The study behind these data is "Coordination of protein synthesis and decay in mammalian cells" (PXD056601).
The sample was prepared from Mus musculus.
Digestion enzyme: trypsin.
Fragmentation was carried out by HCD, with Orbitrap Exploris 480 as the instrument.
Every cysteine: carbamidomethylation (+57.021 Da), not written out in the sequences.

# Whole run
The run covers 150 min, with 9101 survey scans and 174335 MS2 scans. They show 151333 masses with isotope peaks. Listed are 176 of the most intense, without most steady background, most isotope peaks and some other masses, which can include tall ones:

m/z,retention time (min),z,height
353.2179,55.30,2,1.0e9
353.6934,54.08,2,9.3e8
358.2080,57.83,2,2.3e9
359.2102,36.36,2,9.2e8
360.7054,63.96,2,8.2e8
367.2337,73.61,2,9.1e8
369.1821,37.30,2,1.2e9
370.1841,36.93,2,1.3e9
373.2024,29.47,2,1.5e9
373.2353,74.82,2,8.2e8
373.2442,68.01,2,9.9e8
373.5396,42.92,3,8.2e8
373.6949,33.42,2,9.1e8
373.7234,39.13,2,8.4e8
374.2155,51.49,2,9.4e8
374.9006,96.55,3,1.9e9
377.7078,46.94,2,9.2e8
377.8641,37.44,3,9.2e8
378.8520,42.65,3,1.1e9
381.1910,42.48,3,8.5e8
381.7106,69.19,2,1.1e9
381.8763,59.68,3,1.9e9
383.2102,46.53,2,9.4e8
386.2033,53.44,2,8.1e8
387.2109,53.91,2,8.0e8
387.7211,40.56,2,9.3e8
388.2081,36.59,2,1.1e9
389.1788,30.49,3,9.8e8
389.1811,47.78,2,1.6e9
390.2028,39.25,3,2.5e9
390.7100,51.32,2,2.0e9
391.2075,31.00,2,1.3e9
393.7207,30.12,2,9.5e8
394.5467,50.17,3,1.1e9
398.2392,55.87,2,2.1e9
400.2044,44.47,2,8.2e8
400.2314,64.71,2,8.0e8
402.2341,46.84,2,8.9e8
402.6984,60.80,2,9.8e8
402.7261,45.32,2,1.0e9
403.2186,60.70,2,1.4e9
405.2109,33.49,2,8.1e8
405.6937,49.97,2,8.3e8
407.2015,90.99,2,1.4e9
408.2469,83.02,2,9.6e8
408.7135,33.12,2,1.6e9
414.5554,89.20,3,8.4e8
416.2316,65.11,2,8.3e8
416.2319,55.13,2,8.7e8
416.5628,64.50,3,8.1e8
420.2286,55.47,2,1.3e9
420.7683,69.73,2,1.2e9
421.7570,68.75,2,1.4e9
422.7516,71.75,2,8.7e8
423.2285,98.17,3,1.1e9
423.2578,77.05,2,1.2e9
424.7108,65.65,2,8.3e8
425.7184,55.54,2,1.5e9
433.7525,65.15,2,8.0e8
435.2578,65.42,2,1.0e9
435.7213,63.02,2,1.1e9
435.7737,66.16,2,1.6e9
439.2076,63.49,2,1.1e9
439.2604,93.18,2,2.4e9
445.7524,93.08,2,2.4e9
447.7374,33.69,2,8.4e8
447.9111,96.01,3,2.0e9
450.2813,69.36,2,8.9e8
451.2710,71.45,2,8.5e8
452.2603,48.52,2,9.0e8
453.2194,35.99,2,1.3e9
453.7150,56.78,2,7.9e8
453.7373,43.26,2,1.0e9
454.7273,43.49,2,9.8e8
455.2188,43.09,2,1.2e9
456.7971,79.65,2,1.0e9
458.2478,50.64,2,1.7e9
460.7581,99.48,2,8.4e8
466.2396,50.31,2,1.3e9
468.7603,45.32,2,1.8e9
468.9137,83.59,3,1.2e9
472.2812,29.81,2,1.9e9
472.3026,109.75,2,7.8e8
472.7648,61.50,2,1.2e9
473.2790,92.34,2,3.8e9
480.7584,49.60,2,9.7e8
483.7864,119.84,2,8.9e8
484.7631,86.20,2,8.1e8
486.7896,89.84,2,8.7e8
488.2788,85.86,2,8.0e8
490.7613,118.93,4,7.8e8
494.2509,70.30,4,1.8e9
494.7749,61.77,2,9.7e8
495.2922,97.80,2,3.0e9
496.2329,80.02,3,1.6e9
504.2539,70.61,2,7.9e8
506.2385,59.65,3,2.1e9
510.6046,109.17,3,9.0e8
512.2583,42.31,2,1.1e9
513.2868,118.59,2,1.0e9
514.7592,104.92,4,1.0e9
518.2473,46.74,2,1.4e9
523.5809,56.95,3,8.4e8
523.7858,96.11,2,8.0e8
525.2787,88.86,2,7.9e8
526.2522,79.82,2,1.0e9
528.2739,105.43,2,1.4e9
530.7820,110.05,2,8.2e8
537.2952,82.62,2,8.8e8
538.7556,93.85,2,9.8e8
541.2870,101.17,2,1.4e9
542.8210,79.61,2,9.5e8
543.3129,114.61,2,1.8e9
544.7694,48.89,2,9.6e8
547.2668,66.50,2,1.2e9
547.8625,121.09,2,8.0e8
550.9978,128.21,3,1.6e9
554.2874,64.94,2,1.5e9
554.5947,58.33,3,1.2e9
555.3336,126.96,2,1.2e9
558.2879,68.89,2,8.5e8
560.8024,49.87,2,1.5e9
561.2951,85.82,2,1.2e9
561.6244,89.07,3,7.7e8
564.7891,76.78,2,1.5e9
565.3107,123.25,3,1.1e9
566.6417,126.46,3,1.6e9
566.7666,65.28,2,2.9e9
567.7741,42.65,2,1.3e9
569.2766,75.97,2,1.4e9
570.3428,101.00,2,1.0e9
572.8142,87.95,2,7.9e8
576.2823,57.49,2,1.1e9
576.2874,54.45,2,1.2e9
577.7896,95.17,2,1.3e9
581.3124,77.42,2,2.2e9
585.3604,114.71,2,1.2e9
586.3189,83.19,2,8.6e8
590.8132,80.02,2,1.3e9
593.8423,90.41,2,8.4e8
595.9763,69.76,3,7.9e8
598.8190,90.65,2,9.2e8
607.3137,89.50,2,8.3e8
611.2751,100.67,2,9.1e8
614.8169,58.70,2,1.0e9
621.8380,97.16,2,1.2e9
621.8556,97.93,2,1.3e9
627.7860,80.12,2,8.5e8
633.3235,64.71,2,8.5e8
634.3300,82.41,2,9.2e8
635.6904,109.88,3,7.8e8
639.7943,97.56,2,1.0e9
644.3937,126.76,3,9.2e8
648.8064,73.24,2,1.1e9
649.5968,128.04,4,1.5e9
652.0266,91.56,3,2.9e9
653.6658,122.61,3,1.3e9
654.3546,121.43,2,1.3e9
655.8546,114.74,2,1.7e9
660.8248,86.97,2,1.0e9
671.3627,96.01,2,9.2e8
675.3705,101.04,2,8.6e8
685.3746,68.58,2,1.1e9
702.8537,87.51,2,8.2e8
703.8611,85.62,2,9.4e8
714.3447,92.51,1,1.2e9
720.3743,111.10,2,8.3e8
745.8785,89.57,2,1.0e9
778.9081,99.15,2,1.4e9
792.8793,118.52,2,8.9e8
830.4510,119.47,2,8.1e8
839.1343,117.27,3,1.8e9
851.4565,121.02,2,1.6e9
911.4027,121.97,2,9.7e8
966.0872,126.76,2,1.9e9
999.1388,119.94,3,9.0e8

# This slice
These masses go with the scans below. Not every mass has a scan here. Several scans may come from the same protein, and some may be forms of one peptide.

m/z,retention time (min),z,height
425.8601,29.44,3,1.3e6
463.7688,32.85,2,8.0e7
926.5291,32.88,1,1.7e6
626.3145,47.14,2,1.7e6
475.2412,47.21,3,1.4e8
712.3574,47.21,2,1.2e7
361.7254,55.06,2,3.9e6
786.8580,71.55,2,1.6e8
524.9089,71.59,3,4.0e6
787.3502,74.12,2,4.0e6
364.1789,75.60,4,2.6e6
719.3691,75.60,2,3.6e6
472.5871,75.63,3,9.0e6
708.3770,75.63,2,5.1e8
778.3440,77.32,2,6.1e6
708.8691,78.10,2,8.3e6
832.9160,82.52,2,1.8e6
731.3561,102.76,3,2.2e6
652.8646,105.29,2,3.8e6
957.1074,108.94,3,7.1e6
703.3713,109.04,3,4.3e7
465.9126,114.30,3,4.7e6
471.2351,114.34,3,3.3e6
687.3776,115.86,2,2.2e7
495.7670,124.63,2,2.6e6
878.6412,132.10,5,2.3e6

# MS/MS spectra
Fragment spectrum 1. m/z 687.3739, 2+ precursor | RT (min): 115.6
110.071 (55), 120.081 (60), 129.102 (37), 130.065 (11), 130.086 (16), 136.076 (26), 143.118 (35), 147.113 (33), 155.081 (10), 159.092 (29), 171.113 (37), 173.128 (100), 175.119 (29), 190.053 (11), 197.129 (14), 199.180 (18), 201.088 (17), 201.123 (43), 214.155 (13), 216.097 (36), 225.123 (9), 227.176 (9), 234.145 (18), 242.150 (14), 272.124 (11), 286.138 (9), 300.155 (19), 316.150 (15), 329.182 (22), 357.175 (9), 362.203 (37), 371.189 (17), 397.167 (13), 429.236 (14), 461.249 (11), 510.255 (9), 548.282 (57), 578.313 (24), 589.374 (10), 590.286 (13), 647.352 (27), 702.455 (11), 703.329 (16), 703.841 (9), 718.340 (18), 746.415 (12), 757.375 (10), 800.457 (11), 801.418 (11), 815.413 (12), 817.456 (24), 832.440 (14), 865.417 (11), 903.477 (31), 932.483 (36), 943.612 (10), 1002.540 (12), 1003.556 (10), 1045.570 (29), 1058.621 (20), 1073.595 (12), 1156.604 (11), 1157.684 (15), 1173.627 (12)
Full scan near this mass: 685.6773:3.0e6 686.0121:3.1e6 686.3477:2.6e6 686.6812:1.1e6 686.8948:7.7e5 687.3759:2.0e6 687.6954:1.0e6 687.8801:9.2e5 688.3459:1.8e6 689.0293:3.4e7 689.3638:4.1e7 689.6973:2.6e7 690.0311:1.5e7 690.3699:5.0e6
Likeliest peptide: SIQLDGLVWGASK
Estimated probability: 99%
Source protein: Elongation factor 1-delta (Eef1d, P57776)
Peak assignments:
y(1) +K: 147.11
y(2) +S: 234.15
y(4) +GA: 362.20
y(5) +W: 548.28
y(6) +V: 647.35
y(8) +GL: 817.46
y(9) +D: 932.48
y(10) +L: 1045.57
y(11) +Q: 1173.63
b(2) +SI: 201.12
b(3) +Q: 329.18
y(1)-H2O: 129.10
y(1)-NH3: 130.09
y(11)-NH3: 1156.60
y(11)-H2O^2: 578.31
a(2): 173.13
internal GAS: 216.10
internal LDG: 286.14
internal QLD: 357.18
W immonium: 159.09

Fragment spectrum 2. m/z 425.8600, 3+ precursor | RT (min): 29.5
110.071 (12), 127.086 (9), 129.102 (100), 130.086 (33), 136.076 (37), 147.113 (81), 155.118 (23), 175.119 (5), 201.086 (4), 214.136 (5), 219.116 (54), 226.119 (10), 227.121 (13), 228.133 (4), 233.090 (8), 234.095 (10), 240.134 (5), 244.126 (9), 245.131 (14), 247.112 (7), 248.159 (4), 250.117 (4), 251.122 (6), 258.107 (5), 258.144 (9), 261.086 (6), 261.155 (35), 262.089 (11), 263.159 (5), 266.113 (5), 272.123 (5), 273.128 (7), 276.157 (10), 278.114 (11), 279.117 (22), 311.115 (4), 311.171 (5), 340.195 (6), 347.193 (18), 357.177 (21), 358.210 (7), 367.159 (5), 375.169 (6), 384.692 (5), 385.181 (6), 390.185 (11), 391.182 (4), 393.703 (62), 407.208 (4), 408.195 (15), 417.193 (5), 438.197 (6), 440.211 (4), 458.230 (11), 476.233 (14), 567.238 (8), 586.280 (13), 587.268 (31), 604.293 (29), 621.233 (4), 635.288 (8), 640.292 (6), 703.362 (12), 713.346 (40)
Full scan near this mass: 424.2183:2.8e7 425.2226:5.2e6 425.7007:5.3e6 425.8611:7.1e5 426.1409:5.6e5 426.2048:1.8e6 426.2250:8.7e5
Likeliest peptide: KGATPAEDDEDK
Estimated probability: 90%
Source protein: Elongation factor 1-delta (Eef1d, P57776)
Peak assignments:
y(1) +K: 147.11
y(3) +ED: 391.18
y(5) +DD: 621.23
b(4): 358.21
b(5)^2 +P: 228.13
y(1)-H2O: 129.10
y(1)-NH3: 130.09
y(2)-H2O: 244.13
b(3)-NH3: 240.13
b(4)-H2O: 340.20
Further peaks fit a co-eluting peptide: M(ox)VQEAEK (2+, m/z 425.70): b(2) 247.11, y(2) 276.16, y(3) 347.19, b(3) 375.17, y(4) 476.23, y(5) 604.29, y(6) 703.36

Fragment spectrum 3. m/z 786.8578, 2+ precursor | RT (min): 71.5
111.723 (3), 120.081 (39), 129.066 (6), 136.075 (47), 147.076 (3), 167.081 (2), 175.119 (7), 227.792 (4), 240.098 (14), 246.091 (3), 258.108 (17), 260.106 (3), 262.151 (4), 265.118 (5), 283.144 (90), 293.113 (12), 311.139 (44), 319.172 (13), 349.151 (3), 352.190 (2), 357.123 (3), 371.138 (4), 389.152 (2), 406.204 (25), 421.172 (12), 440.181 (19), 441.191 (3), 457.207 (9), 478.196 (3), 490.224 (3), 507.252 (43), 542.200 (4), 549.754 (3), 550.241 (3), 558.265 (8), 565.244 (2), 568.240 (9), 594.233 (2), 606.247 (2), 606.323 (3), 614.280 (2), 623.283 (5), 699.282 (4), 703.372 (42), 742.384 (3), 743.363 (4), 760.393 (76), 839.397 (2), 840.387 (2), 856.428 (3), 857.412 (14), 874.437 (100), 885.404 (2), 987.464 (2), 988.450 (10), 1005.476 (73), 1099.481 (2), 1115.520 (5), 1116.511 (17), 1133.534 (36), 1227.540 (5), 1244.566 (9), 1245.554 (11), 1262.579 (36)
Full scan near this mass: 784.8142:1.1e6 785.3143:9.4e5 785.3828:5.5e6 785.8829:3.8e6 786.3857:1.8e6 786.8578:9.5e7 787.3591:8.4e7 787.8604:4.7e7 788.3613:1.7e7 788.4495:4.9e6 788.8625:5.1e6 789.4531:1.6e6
Likeliest peptide: FYEQMNGPVTSGSR
Estimated probability: 99%
Source protein: Elongation factor 1-delta (Eef1d, P57776)
Peak assignments:
y(1) +R: 175.12
y(2) +S: 262.15
y(3) +G: 319.17
y(4) +S: 406.20
y(5) +T: 507.25
y(6) +V: 606.32
y(7) +P: 703.37
y(7)^2: 352.19
y(8) +G: 760.39
y(9) +N: 874.44
y(10) +M: 1005.48
y(11) +Q: 1133.53
y(12) +E: 1262.58
b(2) +FY: 311.14
b(3) +E: 440.18
b(4) +Q: 568.24
b(5) +M: 699.28
y(5)-NH3: 490.22
y(8)-H2O: 742.38
y(8)-NH3: 743.36
y(9)-H2O: 856.43
y(9)-NH3: 857.41
y(10)-H2O: 987.46
y(10)-NH3: 988.45
y(11)-H2O: 1115.52
y(11)-NH3: 1116.51
y(11)-H2O^2: 558.27
y(12)-H2O: 1244.57
y(12)-NH3: 1245.55
y(12)-NH3^2: 623.28
a(2): 283.14
internal EQ-H2O: 240.10
internal MN: 246.09
internal EQ: 258.11
internal QM: 260.11
internal YE-CO: 265.12
internal YE: 293.11
internal YEQ: 421.17
F immonium: 120.08
Y immonium: 136.08

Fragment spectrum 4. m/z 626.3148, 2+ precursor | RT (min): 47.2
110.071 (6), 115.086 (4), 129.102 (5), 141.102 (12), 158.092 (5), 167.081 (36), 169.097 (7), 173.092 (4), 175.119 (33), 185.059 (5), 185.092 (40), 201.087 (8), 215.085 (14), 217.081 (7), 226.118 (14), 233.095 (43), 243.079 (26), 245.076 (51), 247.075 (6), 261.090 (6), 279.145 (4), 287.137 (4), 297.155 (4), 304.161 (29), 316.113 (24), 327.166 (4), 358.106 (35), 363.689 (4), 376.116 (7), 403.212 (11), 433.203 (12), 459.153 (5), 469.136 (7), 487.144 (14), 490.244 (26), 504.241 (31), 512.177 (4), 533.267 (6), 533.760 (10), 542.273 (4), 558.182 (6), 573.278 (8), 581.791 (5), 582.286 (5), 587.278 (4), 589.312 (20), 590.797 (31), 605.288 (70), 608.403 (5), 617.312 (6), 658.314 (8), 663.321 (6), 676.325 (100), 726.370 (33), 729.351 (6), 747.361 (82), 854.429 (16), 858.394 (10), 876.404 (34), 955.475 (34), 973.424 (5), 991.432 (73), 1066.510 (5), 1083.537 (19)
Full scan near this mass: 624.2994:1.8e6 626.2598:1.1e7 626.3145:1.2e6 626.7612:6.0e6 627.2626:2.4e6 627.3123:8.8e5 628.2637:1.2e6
Likeliest peptide: APQTQHVSPMR
Estimated probability: 99%
Source protein: Elongation factor 1-delta (Eef1d, P57776)
Peak assignments:
y(1) +R: 175.12
y(3) +PM: 403.21
y(4) +S: 490.24
y(5) +V: 589.31
y(6) +H: 726.37
y(6)^2: 363.69
y(7) +Q: 854.43
y(8) +T: 955.48
y(9) +Q: 1083.54
y(9)^2: 542.27
y(10)^2 +P: 590.80
b(2) +AP: 169.10
b(3) +Q: 297.16
b(6) +TQH: 663.32
y(1)-NH3: 158.09
y(9)-NH3: 1066.51
y(9)-H2O^2: 533.27
y(9)-NH3^2: 533.76
y(10)-H2O^2: 581.79
y(10)-NH3^2: 582.29
b(3)-H2O: 279.15
a(2): 141.10
p-H2O^2: 617.31
internal PQT: 327.17
H immonium: 110.07

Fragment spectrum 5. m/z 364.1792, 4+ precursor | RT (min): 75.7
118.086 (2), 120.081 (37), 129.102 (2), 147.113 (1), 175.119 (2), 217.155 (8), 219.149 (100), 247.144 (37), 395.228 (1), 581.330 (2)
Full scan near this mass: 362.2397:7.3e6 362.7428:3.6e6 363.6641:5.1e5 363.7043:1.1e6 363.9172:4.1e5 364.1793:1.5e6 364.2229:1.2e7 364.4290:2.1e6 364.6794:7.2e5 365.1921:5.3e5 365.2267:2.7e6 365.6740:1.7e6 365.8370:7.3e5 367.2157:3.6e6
Likeliest peptide: not identified

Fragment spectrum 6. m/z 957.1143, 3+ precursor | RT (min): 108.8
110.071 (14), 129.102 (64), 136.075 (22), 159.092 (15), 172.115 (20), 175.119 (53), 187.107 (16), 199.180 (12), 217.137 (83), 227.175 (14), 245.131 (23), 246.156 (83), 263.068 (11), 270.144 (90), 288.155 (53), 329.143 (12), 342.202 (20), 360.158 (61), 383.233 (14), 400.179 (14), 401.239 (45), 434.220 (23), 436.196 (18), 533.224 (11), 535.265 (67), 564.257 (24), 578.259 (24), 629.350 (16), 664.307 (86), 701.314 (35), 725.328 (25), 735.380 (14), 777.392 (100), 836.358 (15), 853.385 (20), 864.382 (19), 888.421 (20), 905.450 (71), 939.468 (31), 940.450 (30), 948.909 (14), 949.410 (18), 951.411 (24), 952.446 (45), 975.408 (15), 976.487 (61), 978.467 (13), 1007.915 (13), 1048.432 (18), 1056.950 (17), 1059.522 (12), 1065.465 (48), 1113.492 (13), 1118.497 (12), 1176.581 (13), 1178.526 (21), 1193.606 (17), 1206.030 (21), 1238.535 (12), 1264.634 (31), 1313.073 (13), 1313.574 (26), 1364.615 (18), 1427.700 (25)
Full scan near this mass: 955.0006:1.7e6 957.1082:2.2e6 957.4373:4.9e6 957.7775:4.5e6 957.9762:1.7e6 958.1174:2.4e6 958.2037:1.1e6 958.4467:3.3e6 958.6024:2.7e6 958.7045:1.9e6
Likeliest peptide: SSILLDVKPW(diox)DDETDM(ox)AQLETCVR
Estimated probability: 70%
Also possible: another sequence or form (prob. 30%)
Source protein: Elongation factor 1-delta (Eef1d, P57776), if the peptide is right
Peak assignments:
y(1) +R: 175.12
y(3) +CV: 434.22
y(4) +T: 535.27
y(5) +E: 664.31
y(6) +L: 777.39
y(7) +Q: 905.45
y(8) +A: 976.49
b(3) +SSI: 288.16
b(4) +L: 401.24
b(6) +LD: 629.35
y(7)-NH3: 888.42
y(9)-CH4SO: 1059.52
b(3)-H2O: 270.14
b(4)-H2O: 383.23
internal LLD: 342.20
W immonium: 159.09

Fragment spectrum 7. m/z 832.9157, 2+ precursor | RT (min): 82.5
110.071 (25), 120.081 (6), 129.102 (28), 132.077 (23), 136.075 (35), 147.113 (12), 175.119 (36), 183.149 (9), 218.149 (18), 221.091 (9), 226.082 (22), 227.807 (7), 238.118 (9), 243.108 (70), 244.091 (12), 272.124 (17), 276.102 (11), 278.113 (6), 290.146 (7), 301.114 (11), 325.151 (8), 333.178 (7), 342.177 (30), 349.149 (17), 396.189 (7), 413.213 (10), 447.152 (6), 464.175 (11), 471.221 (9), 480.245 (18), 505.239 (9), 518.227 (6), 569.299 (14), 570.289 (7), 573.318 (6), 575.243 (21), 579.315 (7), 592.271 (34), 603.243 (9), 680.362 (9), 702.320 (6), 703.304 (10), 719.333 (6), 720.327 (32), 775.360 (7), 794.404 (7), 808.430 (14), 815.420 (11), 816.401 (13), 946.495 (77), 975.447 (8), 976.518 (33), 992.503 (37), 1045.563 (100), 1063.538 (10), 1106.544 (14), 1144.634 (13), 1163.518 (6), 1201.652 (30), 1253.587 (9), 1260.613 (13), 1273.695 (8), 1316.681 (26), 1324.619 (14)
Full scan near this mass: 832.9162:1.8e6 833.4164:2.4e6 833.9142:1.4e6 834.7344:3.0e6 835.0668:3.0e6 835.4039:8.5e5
Likeliest peptide: YGQDGVVILQSSQDR
Estimated probability: 99%
Source protein: Scaffold attachment factor B2 (Safb2, Q80YR5)
Peak assignments:
y(1) +R: 175.12
y(2) +D: 290.15
y(4) +SQ: 505.24
y(5) +S: 592.27
y(6) +Q: 720.33
y(8) +IL: 946.50
y(9) +V: 1045.56
y(10) +V: 1144.63
y(11) +G: 1201.65
y(12) +D: 1316.68
b(2) +YG: 221.09
b(3) +Q: 349.15
b(4) +D: 464.18
b(7) +GVV: 719.33
y(5)-NH3: 575.24
y(6)-NH3: 703.30
b(4)-NH3: 447.15
b(6)-NH3: 603.24
internal QD: 244.09
internal DGV: 272.12
internal GQD: 301.11
Y immonium: 136.08

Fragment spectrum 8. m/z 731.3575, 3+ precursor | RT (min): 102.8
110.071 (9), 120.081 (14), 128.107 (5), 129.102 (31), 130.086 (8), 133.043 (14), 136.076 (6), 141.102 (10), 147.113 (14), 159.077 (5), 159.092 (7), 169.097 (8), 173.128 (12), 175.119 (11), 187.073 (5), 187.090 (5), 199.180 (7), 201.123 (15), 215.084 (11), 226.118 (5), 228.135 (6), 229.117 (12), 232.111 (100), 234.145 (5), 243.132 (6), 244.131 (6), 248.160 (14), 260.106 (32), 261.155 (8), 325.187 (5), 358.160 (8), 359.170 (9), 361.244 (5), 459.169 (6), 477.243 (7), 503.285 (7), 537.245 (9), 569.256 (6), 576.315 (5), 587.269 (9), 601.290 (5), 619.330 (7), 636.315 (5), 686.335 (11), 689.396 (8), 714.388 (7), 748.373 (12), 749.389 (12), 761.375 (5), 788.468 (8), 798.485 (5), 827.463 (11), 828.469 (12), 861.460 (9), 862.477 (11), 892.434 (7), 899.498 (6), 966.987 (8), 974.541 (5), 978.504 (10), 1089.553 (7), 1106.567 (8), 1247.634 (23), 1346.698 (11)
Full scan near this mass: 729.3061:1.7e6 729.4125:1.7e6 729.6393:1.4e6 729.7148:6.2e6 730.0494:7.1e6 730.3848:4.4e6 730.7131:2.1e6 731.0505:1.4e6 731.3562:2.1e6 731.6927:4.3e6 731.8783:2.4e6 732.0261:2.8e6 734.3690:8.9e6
Likeliest peptide: CVVEDDKVGTDLLEEEITK
Estimated probability: 99%
Source protein: Elongation factor 1-delta (Eef1d, P57776)
Peak assignments:
y(1) +K: 147.11
y(2) +T: 248.16
y(3) +I: 361.24
y(5) +EE: 619.33
y(6) +E: 748.37
y(7) +L: 861.46
y(8) +L: 974.54
y(9) +D: 1089.55
y(11) +GT: 1247.63
y(12) +V: 1346.70
y(17)^2: 966.99
b(2) +CV: 260.11
b(3) +V: 359.17
y(1)-H2O: 129.10
y(1)-NH3: 130.09
a(1): 133.04
a(2): 232.11
internal GT: 159.08
internal VE-CO: 201.12
internal VE: 229.12
internal LE: 243.13
internal DK: 244.13
internal VEDD: 459.17

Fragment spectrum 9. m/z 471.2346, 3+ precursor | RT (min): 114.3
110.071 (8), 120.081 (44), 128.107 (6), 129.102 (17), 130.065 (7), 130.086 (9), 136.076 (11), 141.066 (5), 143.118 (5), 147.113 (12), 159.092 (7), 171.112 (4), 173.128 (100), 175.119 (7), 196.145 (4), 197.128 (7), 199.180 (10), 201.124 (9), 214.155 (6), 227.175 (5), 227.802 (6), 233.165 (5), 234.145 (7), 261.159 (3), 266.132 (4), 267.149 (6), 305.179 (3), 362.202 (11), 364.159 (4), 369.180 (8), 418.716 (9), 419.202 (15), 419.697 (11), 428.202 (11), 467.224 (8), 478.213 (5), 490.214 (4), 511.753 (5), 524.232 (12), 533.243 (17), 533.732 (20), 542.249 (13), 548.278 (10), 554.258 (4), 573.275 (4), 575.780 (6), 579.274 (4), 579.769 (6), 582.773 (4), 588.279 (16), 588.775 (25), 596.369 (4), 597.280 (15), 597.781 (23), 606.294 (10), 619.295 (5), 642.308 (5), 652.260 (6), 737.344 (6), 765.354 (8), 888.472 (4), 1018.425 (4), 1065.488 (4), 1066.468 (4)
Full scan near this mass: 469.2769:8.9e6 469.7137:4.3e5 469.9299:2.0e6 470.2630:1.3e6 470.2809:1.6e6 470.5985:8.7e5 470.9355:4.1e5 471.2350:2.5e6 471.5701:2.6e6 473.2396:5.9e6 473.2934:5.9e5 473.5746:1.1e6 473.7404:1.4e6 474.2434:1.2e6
Compared with scan 1, the neutral mass is about 37.95 Da heavier. Shared peaks include that scan's b(2), y(1), y(2), y(4) and y(5).
Likeliest peptide: SIQLDGLVWGASK + a calcium ion in place of two protons (+37.947 Da) (site open)
Estimated probability: 90%
Source protein: Elongation factor 1-delta (Eef1d, P57776)
Peak assignments:
y(1) +K: 147.11
y(2) +S: 234.15
y(3) +A: 305.18
y(4) +G: 362.20
y(5) +W: 548.28
y(11)^2: 606.29
b(2) +SI: 201.12
b(6): 652.26
b(7) +L: 765.35
y(1)-H2O: 129.10
y(1)-NH3: 130.09
y(5)-NH3^2: 266.13
y(10)-H2O: 1065.49
y(11)-H2O^2: 597.28
y(11)-NH3^2: 597.78
a(2): 173.13
W immonium: 159.09

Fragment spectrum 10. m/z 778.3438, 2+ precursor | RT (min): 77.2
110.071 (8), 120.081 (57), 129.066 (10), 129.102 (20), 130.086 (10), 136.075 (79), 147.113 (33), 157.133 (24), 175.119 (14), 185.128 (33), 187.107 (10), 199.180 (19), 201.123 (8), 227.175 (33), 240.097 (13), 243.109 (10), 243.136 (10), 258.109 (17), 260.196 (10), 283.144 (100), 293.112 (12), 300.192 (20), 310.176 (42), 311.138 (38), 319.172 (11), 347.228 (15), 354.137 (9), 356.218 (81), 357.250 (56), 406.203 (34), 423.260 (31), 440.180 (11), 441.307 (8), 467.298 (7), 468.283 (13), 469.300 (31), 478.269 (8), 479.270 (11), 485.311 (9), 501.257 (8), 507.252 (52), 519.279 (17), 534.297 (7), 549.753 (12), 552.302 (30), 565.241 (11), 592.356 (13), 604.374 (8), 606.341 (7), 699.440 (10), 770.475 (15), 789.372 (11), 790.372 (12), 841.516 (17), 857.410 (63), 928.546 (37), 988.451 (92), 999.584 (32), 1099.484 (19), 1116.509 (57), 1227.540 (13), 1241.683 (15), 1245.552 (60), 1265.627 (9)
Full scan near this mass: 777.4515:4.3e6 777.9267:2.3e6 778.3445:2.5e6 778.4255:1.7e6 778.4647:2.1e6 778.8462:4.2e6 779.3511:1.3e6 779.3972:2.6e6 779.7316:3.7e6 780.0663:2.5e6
Relative to scan 3, this peptide measures about 17.03 Da lighter. Shared peaks include scan 3's b(2), b(3), y(1), y(3), y(4) and y(5). Moved by the same mass: that scan's y(9) to 857.41, y(10) to 988.45, y(11) to 1116.51, y(12) to 1245.55.
Likeliest peptide: FYEQMN(-nh3)GPVTSGSR
Estimated probability: 70%
Also possible: another sequence or form (prob. 30%)
Source protein: Elongation factor 1-delta (Eef1d, P57776), if the peptide is right
Peak assignments:
y(1) +R: 175.12
y(3) +GS: 319.17
y(4) +S: 406.20
y(5) +T: 507.25
y(9): 857.41
y(10) +M: 988.45
y(11) +Q: 1116.51
y(12) +E: 1245.55
b(2) +FY: 311.14
b(3) +E: 440.18
y(11)-NH3: 1099.48
y(11)-H2O^2: 549.75
y(12)-H2O: 1227.54
a(2): 283.14
internal VT: 201.12
internal EQ-H2O: 240.10
internal EQ: 258.11
internal YE: 293.11
F immonium: 120.08
Y immonium: 136.08

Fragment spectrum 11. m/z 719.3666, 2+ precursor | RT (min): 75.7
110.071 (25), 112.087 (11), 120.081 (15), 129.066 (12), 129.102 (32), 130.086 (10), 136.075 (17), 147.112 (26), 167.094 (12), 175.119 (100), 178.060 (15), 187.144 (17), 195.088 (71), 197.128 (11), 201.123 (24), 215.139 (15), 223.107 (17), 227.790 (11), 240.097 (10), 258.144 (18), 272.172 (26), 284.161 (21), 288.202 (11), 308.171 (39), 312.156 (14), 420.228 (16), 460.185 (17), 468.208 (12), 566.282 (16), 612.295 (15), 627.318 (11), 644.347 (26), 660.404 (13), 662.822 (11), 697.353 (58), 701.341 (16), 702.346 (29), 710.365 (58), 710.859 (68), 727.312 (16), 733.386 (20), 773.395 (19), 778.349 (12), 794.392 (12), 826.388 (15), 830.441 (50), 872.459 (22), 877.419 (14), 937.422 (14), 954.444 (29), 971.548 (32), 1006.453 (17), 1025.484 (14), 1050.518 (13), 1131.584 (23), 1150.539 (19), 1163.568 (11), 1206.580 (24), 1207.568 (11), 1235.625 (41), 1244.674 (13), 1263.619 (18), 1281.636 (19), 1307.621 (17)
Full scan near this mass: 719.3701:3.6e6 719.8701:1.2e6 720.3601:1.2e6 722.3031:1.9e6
Likeliest peptide: ITSLEVENQNLR and a sodium ion in place of a proton (+21.982 Da), position not fixed by the fragments
Estimated probability: 90%
Source protein: Elongation factor 1-delta (Eef1d, P57776)
Peak assignments:
y(1) +R: 175.12
y(2) +L: 288.20
y(5) +NQN: 644.35
y(6) +E: 773.40
y(7) +V: 872.46
y(10)^2 +SLE(na): 612.30
y(11)^2 +T: 662.82
b(2) +IT: 215.14
b(5) +SLE(na): 566.28
b(7) +VE: 794.39
b(10) +NQN: 1150.54
b(11) +L: 1263.62
y(5)-NH3: 627.32
y(8)-NH3: 1006.45
y(10)-NH3: 1206.58
y(11)-NH3: 1307.62
b(2)-H2O: 197.13
b(3)-H2O: 284.16
a(2): 187.14
a(11): 1235.63
p-H2O^2: 710.37
p-NH3^2: 710.86
R-NH3 immonium: 112.09

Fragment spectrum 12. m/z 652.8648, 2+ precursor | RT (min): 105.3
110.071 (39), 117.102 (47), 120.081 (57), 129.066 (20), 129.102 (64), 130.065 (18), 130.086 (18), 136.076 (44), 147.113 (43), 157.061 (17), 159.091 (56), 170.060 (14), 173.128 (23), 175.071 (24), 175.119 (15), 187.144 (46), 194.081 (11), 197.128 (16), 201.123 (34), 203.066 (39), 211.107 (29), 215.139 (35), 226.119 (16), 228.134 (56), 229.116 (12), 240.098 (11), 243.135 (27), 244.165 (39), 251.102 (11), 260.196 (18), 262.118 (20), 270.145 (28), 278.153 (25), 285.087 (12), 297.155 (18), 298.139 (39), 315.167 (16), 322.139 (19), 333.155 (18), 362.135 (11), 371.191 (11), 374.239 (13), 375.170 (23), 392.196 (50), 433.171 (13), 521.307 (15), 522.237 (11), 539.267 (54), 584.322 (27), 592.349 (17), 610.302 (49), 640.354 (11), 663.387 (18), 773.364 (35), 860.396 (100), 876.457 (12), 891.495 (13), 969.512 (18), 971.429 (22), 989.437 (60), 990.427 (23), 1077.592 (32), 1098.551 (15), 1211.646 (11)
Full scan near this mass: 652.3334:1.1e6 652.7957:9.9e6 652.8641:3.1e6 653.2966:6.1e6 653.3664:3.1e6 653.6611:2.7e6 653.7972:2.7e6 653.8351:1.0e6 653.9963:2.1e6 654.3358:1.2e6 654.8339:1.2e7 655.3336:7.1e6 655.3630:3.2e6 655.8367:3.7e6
Likeliest peptide: VQSVDIAAFNKI
Estimated probability: 99%
Source protein: a variant or close relative of Elongation factor 1-delta (Eef1d, P57776)
Peak assignments:
y(2) +KI: 260.20
y(3) +N: 374.24
y(4) +F: 521.31
y(5) +A: 592.35
y(6) +A: 663.39
y(8) +DI: 891.50
y(10) +SV: 1077.59
b(2) +VQ: 228.13
b(3) +S: 315.17
b(2)-NH3: 211.11
b(3)-H2O: 297.16
b(3)-NH3: 298.14
F immonium: 120.08

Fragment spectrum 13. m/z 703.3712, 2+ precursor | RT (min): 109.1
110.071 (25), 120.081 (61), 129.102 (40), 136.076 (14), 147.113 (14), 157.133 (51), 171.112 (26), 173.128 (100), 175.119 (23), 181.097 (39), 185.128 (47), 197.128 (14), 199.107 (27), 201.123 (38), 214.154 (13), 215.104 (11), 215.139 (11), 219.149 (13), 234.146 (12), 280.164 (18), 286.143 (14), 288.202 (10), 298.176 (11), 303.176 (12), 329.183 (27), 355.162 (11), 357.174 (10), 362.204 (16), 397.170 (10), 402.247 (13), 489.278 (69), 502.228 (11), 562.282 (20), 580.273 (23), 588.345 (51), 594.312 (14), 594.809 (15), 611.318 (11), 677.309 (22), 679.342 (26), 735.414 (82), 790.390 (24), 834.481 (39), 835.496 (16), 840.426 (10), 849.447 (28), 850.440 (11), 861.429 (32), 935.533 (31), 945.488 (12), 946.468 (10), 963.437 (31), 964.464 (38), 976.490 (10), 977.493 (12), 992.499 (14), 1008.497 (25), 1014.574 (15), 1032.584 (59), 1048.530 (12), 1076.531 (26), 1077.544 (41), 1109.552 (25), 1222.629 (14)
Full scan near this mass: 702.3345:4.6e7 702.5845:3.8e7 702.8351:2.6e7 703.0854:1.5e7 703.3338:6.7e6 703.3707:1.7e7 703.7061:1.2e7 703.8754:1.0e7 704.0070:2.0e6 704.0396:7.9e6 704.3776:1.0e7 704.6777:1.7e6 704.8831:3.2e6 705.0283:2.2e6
Relative to scan 1, the neutral mass is about 31.99 Da heavier. Recurring here: that scan's b(2), b(3), y(1), y(2) and y(4). Shifted by that mass: that scan's y(5) to 580.27, y(6) to 679.34, y(8) to 849.45.
Likeliest peptide: SIQLDGLVW(diox)GASK
Estimated probability: 90%
Source protein: Elongation factor 1-delta (Eef1d, P57776)
Peak assignments:
y(1) +K: 147.11
y(2) +S: 234.15
y(4) +GA: 362.20
y(5) +W(diox): 580.27
y(6) +V: 679.34
y(8) +GL: 849.45
b(2) +SI: 201.12
b(3) +Q: 329.18
y(1)-H2O: 129.10
y(9)-H2O: 946.47
y(11)-H2O^2: 594.31
a(2): 173.13
internal LDG: 286.14
internal QLD: 357.17
y(11)-H2O^2 isotope: 594.81

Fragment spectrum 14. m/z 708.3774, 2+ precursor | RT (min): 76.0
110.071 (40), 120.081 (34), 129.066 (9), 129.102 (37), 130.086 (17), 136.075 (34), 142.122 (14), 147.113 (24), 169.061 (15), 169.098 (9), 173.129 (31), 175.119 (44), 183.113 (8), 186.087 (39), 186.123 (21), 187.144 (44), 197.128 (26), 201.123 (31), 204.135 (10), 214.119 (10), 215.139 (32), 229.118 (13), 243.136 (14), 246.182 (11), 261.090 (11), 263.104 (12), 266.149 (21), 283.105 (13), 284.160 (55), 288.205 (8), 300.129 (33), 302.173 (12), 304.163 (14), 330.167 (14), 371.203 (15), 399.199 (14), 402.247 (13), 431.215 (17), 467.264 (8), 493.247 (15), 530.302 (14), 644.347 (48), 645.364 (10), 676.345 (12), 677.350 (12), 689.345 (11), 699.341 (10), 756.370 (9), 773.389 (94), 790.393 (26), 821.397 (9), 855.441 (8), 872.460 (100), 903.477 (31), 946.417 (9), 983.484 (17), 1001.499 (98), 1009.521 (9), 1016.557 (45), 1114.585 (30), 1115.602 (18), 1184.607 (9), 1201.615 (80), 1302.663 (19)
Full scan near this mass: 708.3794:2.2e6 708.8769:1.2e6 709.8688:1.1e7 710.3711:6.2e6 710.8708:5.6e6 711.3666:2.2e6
Against scan 11, this peptide measures about 21.98 Da lighter. Recurring here: that scan's b(2), y(1), y(2), y(5), y(6) and y(7).
Likeliest peptide: ITSLEVENQNLR
Estimated probability: 99%
Source protein: Elongation factor 1-delta (Eef1d, P57776)
Peak assignments:
y(1) +R: 175.12
y(2) +L: 288.21
y(3) +N: 402.25
y(4) +Q: 530.30
y(5) +N: 644.35
y(6) +E: 773.39
y(7) +V: 872.46
y(8) +E: 1001.50
y(9) +L: 1114.59
y(10) +S: 1201.62
y(11) +T: 1302.66
b(2) +IT: 215.14
b(3) +S: 302.17
y(6)-NH3: 756.37
y(8)-H2O: 983.48
b(2)-H2O: 197.13
b(3)-H2O: 284.16
a(2): 187.14
internal SL-CO: 173.13
internal SL-H2O: 183.11
internal SL: 201.12
internal EV: 229.12
internal LE: 243.14
internal SLE: 330.17
internal TSLE: 431.22
Further peaks fit a co-eluting peptide: GQNVLLTENAEVK (2+, m/z 707.88): y(1) 147.11, b(2) 186.09, y(2) 246.18, b(3) 300.13, b(4) 399.20, y(6) 689.35, y(7) 790.39, y(8) 903.48, y(9) 1016.56

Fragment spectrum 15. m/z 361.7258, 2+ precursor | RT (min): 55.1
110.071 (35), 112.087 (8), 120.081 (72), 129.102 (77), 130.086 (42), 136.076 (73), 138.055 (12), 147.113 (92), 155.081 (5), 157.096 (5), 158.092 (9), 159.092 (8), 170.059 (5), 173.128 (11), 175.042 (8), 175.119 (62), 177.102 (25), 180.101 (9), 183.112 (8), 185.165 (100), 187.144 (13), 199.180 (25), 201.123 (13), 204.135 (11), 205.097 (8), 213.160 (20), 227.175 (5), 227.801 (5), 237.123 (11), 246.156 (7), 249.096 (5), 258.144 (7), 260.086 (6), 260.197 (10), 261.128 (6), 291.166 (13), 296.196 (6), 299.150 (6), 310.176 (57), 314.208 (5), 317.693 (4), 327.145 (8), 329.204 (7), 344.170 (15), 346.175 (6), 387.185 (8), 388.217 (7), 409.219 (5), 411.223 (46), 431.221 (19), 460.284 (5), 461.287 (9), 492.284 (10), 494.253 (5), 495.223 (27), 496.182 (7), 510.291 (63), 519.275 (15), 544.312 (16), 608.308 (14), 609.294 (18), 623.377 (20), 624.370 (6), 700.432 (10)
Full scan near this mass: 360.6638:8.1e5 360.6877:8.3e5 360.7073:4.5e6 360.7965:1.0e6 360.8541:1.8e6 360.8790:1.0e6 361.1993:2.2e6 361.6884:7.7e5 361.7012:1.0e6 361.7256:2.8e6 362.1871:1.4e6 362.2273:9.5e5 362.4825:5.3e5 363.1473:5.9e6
Likeliest peptide: unassigned

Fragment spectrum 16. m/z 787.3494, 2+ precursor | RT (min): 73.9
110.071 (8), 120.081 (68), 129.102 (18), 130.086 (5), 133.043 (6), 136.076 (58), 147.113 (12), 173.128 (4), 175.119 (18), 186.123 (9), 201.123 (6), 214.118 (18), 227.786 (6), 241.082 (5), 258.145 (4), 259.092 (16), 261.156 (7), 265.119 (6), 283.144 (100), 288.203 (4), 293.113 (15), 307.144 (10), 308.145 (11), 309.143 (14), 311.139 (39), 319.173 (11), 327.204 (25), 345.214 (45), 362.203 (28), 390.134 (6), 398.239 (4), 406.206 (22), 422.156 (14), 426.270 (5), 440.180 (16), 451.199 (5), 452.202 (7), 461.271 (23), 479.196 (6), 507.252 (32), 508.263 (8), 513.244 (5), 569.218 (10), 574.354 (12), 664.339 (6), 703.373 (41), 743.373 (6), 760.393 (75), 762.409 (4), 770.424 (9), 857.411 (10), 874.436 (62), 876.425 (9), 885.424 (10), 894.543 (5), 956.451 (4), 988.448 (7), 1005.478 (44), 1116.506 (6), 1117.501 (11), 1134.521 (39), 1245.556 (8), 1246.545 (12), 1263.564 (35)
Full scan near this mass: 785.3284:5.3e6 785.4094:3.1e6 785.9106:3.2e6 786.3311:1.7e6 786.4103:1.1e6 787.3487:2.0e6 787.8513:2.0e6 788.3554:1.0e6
Against scan 3, this peptide measures about 0.98 Da heavier. The peaks in common include scan 3's y(1), y(3), y(4), y(5), y(7), y(8), y(9) and y(10). Shifted by that mass: that scan's b(4) to 569.22, y(11) to 1134.52, y(12) to 1263.56.
Likeliest peptide: FYEQ(deam)MNGPVTSGSR
Estimated probability: 99%
Source protein: Elongation factor 1-delta (Eef1d, P57776)
Peak assignments:
y(1) +R: 175.12
y(3) +GS: 319.17
y(4) +S: 406.21
y(5) +T: 507.25
y(7) +PV: 703.37
y(8) +G: 760.39
y(9) +N: 874.44
y(10) +M: 1005.48
y(11) +Q(deam): 1134.52
y(12) +E: 1263.56
b(2) +FY: 311.14
b(3) +E: 440.18
b(4) +Q(deam): 569.22
y(8)-NH3: 743.37
y(9)-NH3: 857.41
y(10)-NH3: 988.45
y(11)-H2O: 1116.51
y(11)-NH3: 1117.50
y(12)-H2O: 1245.56
y(12)-NH3: 1246.55
a(2): 283.14
internal VT-CO: 173.13
internal VT: 201.12
internal EQ(deam)-H2O: 241.08
internal EQ(deam): 259.09
internal YE-CO: 265.12
internal YE: 293.11
internal EQ(deam)M: 390.13
internal YEQ(deam): 422.16
F immonium: 120.08
Y immonium: 136.08

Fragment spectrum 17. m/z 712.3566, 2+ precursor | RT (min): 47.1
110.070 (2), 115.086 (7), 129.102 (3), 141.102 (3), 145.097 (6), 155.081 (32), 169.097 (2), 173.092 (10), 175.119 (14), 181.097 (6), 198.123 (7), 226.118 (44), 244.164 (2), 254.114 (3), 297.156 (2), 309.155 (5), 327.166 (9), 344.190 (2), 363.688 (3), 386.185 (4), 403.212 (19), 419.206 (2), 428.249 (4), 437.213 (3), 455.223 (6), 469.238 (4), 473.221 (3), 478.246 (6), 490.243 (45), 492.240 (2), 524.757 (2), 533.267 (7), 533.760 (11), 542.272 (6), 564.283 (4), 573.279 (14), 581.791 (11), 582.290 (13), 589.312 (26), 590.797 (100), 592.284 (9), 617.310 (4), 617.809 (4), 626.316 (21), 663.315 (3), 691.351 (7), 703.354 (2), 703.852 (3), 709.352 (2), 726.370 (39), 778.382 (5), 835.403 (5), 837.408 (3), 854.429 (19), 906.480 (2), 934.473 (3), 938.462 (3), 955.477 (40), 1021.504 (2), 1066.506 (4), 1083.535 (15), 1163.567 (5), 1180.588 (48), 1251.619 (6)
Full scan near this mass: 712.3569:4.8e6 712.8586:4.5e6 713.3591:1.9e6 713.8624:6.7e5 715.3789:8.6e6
Against scan 4, the neutral mass is about 172.08 Da heavier. Recurring here: that scan's y(5), y(6), y(6)^2, y(7), y(8), y(9), y(9)^2 and y(10)^2. Shifted by that mass: that scan's b(3) to 469.24 (b(5) here), b(6) to 835.40 (b(8) here).
Likeliest peptide: ATAPQTQHVSPMR
Estimated probability: 99%
Source protein: Elongation factor 1-delta (Eef1d, P57776)
Peak assignments:
y(1) +R: 175.12
y(3) +PM: 403.21
y(4) +S: 490.24
y(5) +V: 589.31
y(6) +H: 726.37
y(6)^2: 363.69
y(7) +Q: 854.43
y(8) +T: 955.48
y(8)^2: 478.25
y(9) +Q: 1083.54
y(9)^2: 542.27
y(10) +P: 1180.59
y(10)^2: 590.80
y(11) +A: 1251.62
y(11)^2: 626.32
b(2) +AT: 173.09
b(5) +APQ: 469.24
b(8) +TQH: 835.40
b(9) +V: 934.47
b(10) +S: 1021.50
y(3)-NH3: 386.19
y(4)-NH3: 473.22
y(7)-NH3: 837.41
y(7)-NH3^2: 419.21
y(9)-NH3: 1066.51
y(9)-H2O^2: 533.27
y(9)-NH3^2: 533.76
y(10)-NH3: 1163.57
y(10)-H2O^2: 581.79
y(10)-NH3^2: 582.29
y(11)-H2O^2: 617.31
y(11)-NH3^2: 617.81
b(2)-H2O: 155.08
b(3)-H2O: 226.12
a(2): 145.10
a(9): 906.48
p-H2O^2: 703.35
internal AP-CO: 141.10
internal AP: 169.10
internal APQ: 297.16
internal PQT-H2O: 309.16
internal PQT: 327.17
internal PQTQ: 455.22
internal PQTQH: 592.28
internal PQTQHV: 691.35
H immonium: 110.07
p-H2O^2 isotope: 703.85

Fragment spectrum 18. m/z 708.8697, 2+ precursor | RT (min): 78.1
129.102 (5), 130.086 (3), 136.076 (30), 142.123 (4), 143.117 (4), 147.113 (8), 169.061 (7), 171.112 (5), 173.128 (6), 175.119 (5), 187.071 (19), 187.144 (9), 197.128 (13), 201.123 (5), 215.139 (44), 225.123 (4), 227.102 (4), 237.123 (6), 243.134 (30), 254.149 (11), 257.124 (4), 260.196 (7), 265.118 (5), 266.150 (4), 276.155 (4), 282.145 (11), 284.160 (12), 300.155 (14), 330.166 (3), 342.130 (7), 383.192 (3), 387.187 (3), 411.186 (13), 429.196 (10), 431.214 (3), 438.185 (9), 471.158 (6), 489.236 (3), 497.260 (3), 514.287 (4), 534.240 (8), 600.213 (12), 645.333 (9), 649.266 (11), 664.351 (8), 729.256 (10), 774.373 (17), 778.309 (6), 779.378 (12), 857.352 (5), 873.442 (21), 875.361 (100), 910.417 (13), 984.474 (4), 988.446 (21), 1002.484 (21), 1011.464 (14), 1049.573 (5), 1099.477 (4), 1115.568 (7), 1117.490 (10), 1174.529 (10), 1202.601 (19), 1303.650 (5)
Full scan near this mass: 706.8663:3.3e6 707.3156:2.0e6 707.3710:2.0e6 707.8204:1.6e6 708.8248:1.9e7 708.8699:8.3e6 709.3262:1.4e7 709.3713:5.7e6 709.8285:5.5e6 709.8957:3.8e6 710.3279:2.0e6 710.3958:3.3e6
Likeliest peptide: ITSLEVENQ(deam)NLR
Estimated probability: 45%
Also possible: ITSLEVEN(deam)QNLR (prob. 35%); ITSLEVENQN(deam)LR (prob. 15%)
Source protein: Elongation factor 1-delta (Eef1d, P57776)
Peak assignments (first sequence):
y(1) +R: 175.12
y(5): 645.33
y(6) +E: 774.37
y(7) +V: 873.44
y(8) +E: 1002.48
y(9) +L: 1115.57
y(10) +S: 1202.60
y(11) +T: 1303.65
b(2) +IT: 215.14
y(8)-H2O: 984.47
b(2)-H2O: 197.13
b(3)-H2O: 284.16
a(2): 187.14
internal SLE: 330.17
internal TSLE: 431.21

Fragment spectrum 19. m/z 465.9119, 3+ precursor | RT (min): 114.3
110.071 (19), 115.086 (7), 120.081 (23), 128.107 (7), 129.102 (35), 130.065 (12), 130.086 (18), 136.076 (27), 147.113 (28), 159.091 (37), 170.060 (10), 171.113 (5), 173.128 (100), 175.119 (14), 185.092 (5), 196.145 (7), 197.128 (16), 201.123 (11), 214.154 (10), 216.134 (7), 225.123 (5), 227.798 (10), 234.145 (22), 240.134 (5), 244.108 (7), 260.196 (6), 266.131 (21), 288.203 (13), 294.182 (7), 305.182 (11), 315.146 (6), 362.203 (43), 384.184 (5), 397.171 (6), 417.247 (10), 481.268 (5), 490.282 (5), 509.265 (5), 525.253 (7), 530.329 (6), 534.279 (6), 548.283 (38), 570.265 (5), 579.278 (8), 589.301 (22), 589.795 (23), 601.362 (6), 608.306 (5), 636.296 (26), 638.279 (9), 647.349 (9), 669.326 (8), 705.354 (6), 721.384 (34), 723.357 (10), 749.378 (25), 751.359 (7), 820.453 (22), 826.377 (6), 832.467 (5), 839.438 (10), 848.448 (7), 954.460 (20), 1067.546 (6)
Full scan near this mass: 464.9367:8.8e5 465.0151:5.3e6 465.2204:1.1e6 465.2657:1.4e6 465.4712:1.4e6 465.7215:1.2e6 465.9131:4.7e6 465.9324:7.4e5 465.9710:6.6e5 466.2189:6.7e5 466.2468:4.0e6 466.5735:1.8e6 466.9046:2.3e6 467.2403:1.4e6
Against scan 1, this peptide measures about 21.98 Da heavier. The peaks in common include scan 1's b(2), y(1), y(2), y(4), y(5) and y(6). Moved by the same mass: that scan's y(9) to 954.46, y(10) to 1067.55.
Likeliest peptide: SIQLDGLVWGASK plus a sodium ion in place of a proton (+21.982 Da), site not determined
Estimated probability: 90%
Source protein: Elongation factor 1-delta (Eef1d, P57776)
Peak assignments:
y(1) +K: 147.11
y(2) +S: 234.15
y(3) +A: 305.18
y(4) +G: 362.20
y(5) +W: 548.28
y(6) +V: 647.35
y(9) +D(na)GL: 954.46
y(10) +L: 1067.55
y(10)^2: 534.28
b(2) +SI: 201.12
b(5) +QLD(na): 579.28
b(6) +G: 636.30
b(7) +L: 749.38
b(8) +V: 848.45
y(1)-H2O: 129.10
y(1)-NH3: 130.09
y(2)-H2O: 216.13
y(5)-NH3^2: 266.13
y(11)-H2O^2: 589.30
y(11)-NH3^2: 589.80
a(2): 173.13
a(7): 721.38
a(8): 820.45
internal GL: 171.11
internal WG: 244.11
internal WGA: 315.15
W immonium: 159.09

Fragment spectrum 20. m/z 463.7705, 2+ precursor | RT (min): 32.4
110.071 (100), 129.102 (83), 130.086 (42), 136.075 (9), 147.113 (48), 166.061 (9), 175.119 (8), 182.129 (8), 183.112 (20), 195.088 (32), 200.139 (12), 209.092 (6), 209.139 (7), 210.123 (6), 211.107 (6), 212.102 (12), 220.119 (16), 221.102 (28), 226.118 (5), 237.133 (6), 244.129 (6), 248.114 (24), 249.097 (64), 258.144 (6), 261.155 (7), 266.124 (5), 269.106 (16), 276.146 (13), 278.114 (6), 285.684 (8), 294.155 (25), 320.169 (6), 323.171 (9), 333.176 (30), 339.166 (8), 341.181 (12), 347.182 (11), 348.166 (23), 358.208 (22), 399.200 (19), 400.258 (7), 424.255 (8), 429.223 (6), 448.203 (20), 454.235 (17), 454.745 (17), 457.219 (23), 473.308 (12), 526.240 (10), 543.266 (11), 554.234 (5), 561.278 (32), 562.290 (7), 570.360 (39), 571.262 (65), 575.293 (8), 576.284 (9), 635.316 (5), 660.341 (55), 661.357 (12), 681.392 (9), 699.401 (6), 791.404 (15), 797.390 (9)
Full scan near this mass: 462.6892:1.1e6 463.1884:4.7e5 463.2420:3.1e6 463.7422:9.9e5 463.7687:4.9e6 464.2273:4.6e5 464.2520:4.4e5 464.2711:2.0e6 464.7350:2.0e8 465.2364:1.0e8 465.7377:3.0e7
Likeliest peptide: QVEPPTKK
Estimated probability: 99%
Source protein: Elongation factor 1-delta (Eef1d, P57776)
Peak assignments:
y(1) +K: 147.11
y(4) +PTK: 473.31
y(5) +P: 570.36
y(5)^2: 285.68
y(6) +E: 699.40
y(1)-H2O: 129.10
y(1)-NH3: 130.09
y(6)-H2O: 681.39
b(2)-H2O: 210.12
b(2)-NH3: 211.11
b(3)-H2O: 339.17
a(2): 200.14

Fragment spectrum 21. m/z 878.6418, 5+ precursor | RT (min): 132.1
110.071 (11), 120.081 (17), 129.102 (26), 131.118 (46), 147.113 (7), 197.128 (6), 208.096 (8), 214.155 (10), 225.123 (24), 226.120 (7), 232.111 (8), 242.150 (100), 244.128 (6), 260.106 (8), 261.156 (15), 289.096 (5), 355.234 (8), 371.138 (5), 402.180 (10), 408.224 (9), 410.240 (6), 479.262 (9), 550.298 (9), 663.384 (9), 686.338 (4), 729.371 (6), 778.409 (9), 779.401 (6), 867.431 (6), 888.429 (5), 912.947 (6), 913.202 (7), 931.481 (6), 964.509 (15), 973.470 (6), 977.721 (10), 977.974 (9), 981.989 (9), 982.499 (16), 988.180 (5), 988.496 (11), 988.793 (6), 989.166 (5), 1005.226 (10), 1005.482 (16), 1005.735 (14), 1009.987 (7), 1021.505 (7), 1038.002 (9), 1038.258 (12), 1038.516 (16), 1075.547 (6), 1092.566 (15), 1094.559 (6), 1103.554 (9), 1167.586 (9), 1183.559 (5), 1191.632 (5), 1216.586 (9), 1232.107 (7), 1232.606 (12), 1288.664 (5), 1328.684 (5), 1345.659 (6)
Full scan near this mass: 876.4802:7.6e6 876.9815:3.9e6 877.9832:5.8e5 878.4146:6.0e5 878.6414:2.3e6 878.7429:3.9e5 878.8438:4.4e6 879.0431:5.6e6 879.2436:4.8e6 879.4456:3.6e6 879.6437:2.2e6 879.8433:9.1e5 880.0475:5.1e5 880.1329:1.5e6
Likeliest peptide: LQIQCVVEDDKVGTDLLEEEITKFEEHVQSVDIAAFNK
Estimated probability: 99%
Source protein: a variant or close relative of Elongation factor 1-delta (Eef1d, P57776)
Peak assignments:
y(1) +K: 147.11
y(2) +N: 261.16
y(3) +F: 408.22
y(4) +A: 479.26
y(5) +A: 550.30
y(6) +I: 663.38
y(7) +D: 778.41
y(9) +SV: 964.51
y(10) +Q: 1092.57
y(11) +V: 1191.63
y(12) +H: 1328.68
y(13)^2 +E: 729.37
y(15)^2 +FE: 867.43
y(16)^2 +K: 931.48
y(17)^2 +T: 981.99
y(20)^2 +EEI: 1167.59
y(21)^2 +E: 1232.11
y(22)^2 +L: 1288.66
y(32)^3: 1216.59
y(35)^3 +QCV: 1345.66
b(2) +LQ: 242.15
b(3) +I: 355.23
y(1)-H2O: 129.10
y(2)-NH3: 244.13
y(10)-NH3: 1075.55
y(19)-NH3^2: 1094.56
b(2)-NH3: 225.12
a(2): 214.16
internal CV-CO: 232.11
internal CV: 260.11
internal QC: 289.10
internal IQC: 402.18
H immonium: 110.07
F immonium: 120.08
y(17)^2 isotope: 982.50
y(21)^2 isotope: 1232.61

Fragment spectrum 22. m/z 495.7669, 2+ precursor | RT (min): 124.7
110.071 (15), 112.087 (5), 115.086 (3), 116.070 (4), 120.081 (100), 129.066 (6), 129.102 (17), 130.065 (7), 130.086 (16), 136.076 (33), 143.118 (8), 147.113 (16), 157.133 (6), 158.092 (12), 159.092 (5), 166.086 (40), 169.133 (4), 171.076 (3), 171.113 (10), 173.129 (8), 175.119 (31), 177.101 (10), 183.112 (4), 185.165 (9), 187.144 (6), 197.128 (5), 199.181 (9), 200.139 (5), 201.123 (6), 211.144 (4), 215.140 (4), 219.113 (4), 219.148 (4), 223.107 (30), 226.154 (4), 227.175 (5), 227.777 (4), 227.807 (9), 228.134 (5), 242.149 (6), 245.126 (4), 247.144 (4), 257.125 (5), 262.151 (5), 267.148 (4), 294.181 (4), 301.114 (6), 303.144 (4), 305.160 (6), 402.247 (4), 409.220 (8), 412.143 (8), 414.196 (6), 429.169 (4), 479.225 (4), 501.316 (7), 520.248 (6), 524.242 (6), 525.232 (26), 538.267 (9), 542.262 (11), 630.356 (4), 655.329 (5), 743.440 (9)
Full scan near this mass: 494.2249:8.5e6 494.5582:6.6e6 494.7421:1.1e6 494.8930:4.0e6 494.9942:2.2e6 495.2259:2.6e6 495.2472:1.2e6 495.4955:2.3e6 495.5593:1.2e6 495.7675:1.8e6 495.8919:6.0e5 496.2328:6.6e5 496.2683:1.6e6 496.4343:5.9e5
Likeliest peptide: QGENLILGF
Estimated probability: 98%
Source protein: Tax1-binding protein 3 (Tax1bp3, Q9DBG9)
Peak assignments:
y(1) +F: 166.09
y(2) +G: 223.11
b(4): 429.17
b(5) +L: 542.26
b(6) +I: 655.33
b(4)-NH3: 412.14
b(5)-H2O: 524.24
b(5)-NH3: 525.23
a(2): 158.09
internal GEN: 301.11
internal GENL: 414.20
F immonium: 120.08

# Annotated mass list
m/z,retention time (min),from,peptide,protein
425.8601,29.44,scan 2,KGATPAEDDEDK,Eef1d
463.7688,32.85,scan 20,QVEPPTKK,Eef1d
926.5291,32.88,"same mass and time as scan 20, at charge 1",QVEPPTKK,Eef1d
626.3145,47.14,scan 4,APQTQHVSPMR,Eef1d
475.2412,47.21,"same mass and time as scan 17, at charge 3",ATAPQTQHVSPMR,Eef1d
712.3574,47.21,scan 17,ATAPQTQHVSPMR,Eef1d
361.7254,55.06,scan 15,not assigned,-
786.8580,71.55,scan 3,FYEQMNGPVTSGSR,Eef1d
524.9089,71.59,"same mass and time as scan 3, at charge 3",FYEQMNGPVTSGSR,Eef1d
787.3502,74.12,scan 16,FYEQ(deam)MNGPVTSGSR,Eef1d
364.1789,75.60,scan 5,not assigned,-
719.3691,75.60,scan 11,ITSLEVENQNLR with a sodium ion in place of a proton (+21.982 Da); the site is not settled,Eef1d
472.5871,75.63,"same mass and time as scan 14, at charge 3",ITSLEVENQNLR,Eef1d
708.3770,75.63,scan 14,ITSLEVENQNLR,Eef1d
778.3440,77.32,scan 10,FYEQMN(-nh3)GPVTSGSR (uncertain),"Eef1d, if the peptide is right"
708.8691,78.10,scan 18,ITSLEVENQ(deam)NLR (site uncertain),Eef1d
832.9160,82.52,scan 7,YGQDGVVILQSSQDR,Safb2
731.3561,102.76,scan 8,CVVEDDKVGTDLLEEEITK,Eef1d
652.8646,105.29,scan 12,VQSVDIAAFNKI,a variant or close relative of Eef1d
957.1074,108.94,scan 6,SSILLDVKPW(diox)DDETDM(ox)AQLETCVR (uncertain),"Eef1d, if the peptide is right"
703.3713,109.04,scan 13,SIQLDGLVW(diox)GASK,Eef1d
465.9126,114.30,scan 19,SIQLDGLVWGASK with a sodium ion in place of a proton (+21.982 Da); the site is not settled,Eef1d
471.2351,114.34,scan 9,"SIQLDGLVWGASK plus a calcium ion in place of two protons (+37.947 Da), site not determined",Eef1d
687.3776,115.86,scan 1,SIQLDGLVWGASK,Eef1d
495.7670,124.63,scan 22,QGENLILGF,Tax1bp3
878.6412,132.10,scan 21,LQIQCVVEDDKVGTDLLEEEITKFEEHVQSVDIAAFNK,a variant or close relative of Eef1d

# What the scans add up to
- Scans 1, 2, 3, 4, 8, 9, 11, 12, 13, 14, 16, 17, 18, 19, 20 and 21: 10 peptides of Elongation factor 1-delta (Eef1d, P57776) or of its close relatives. Scans 6 and 10 may belong here too.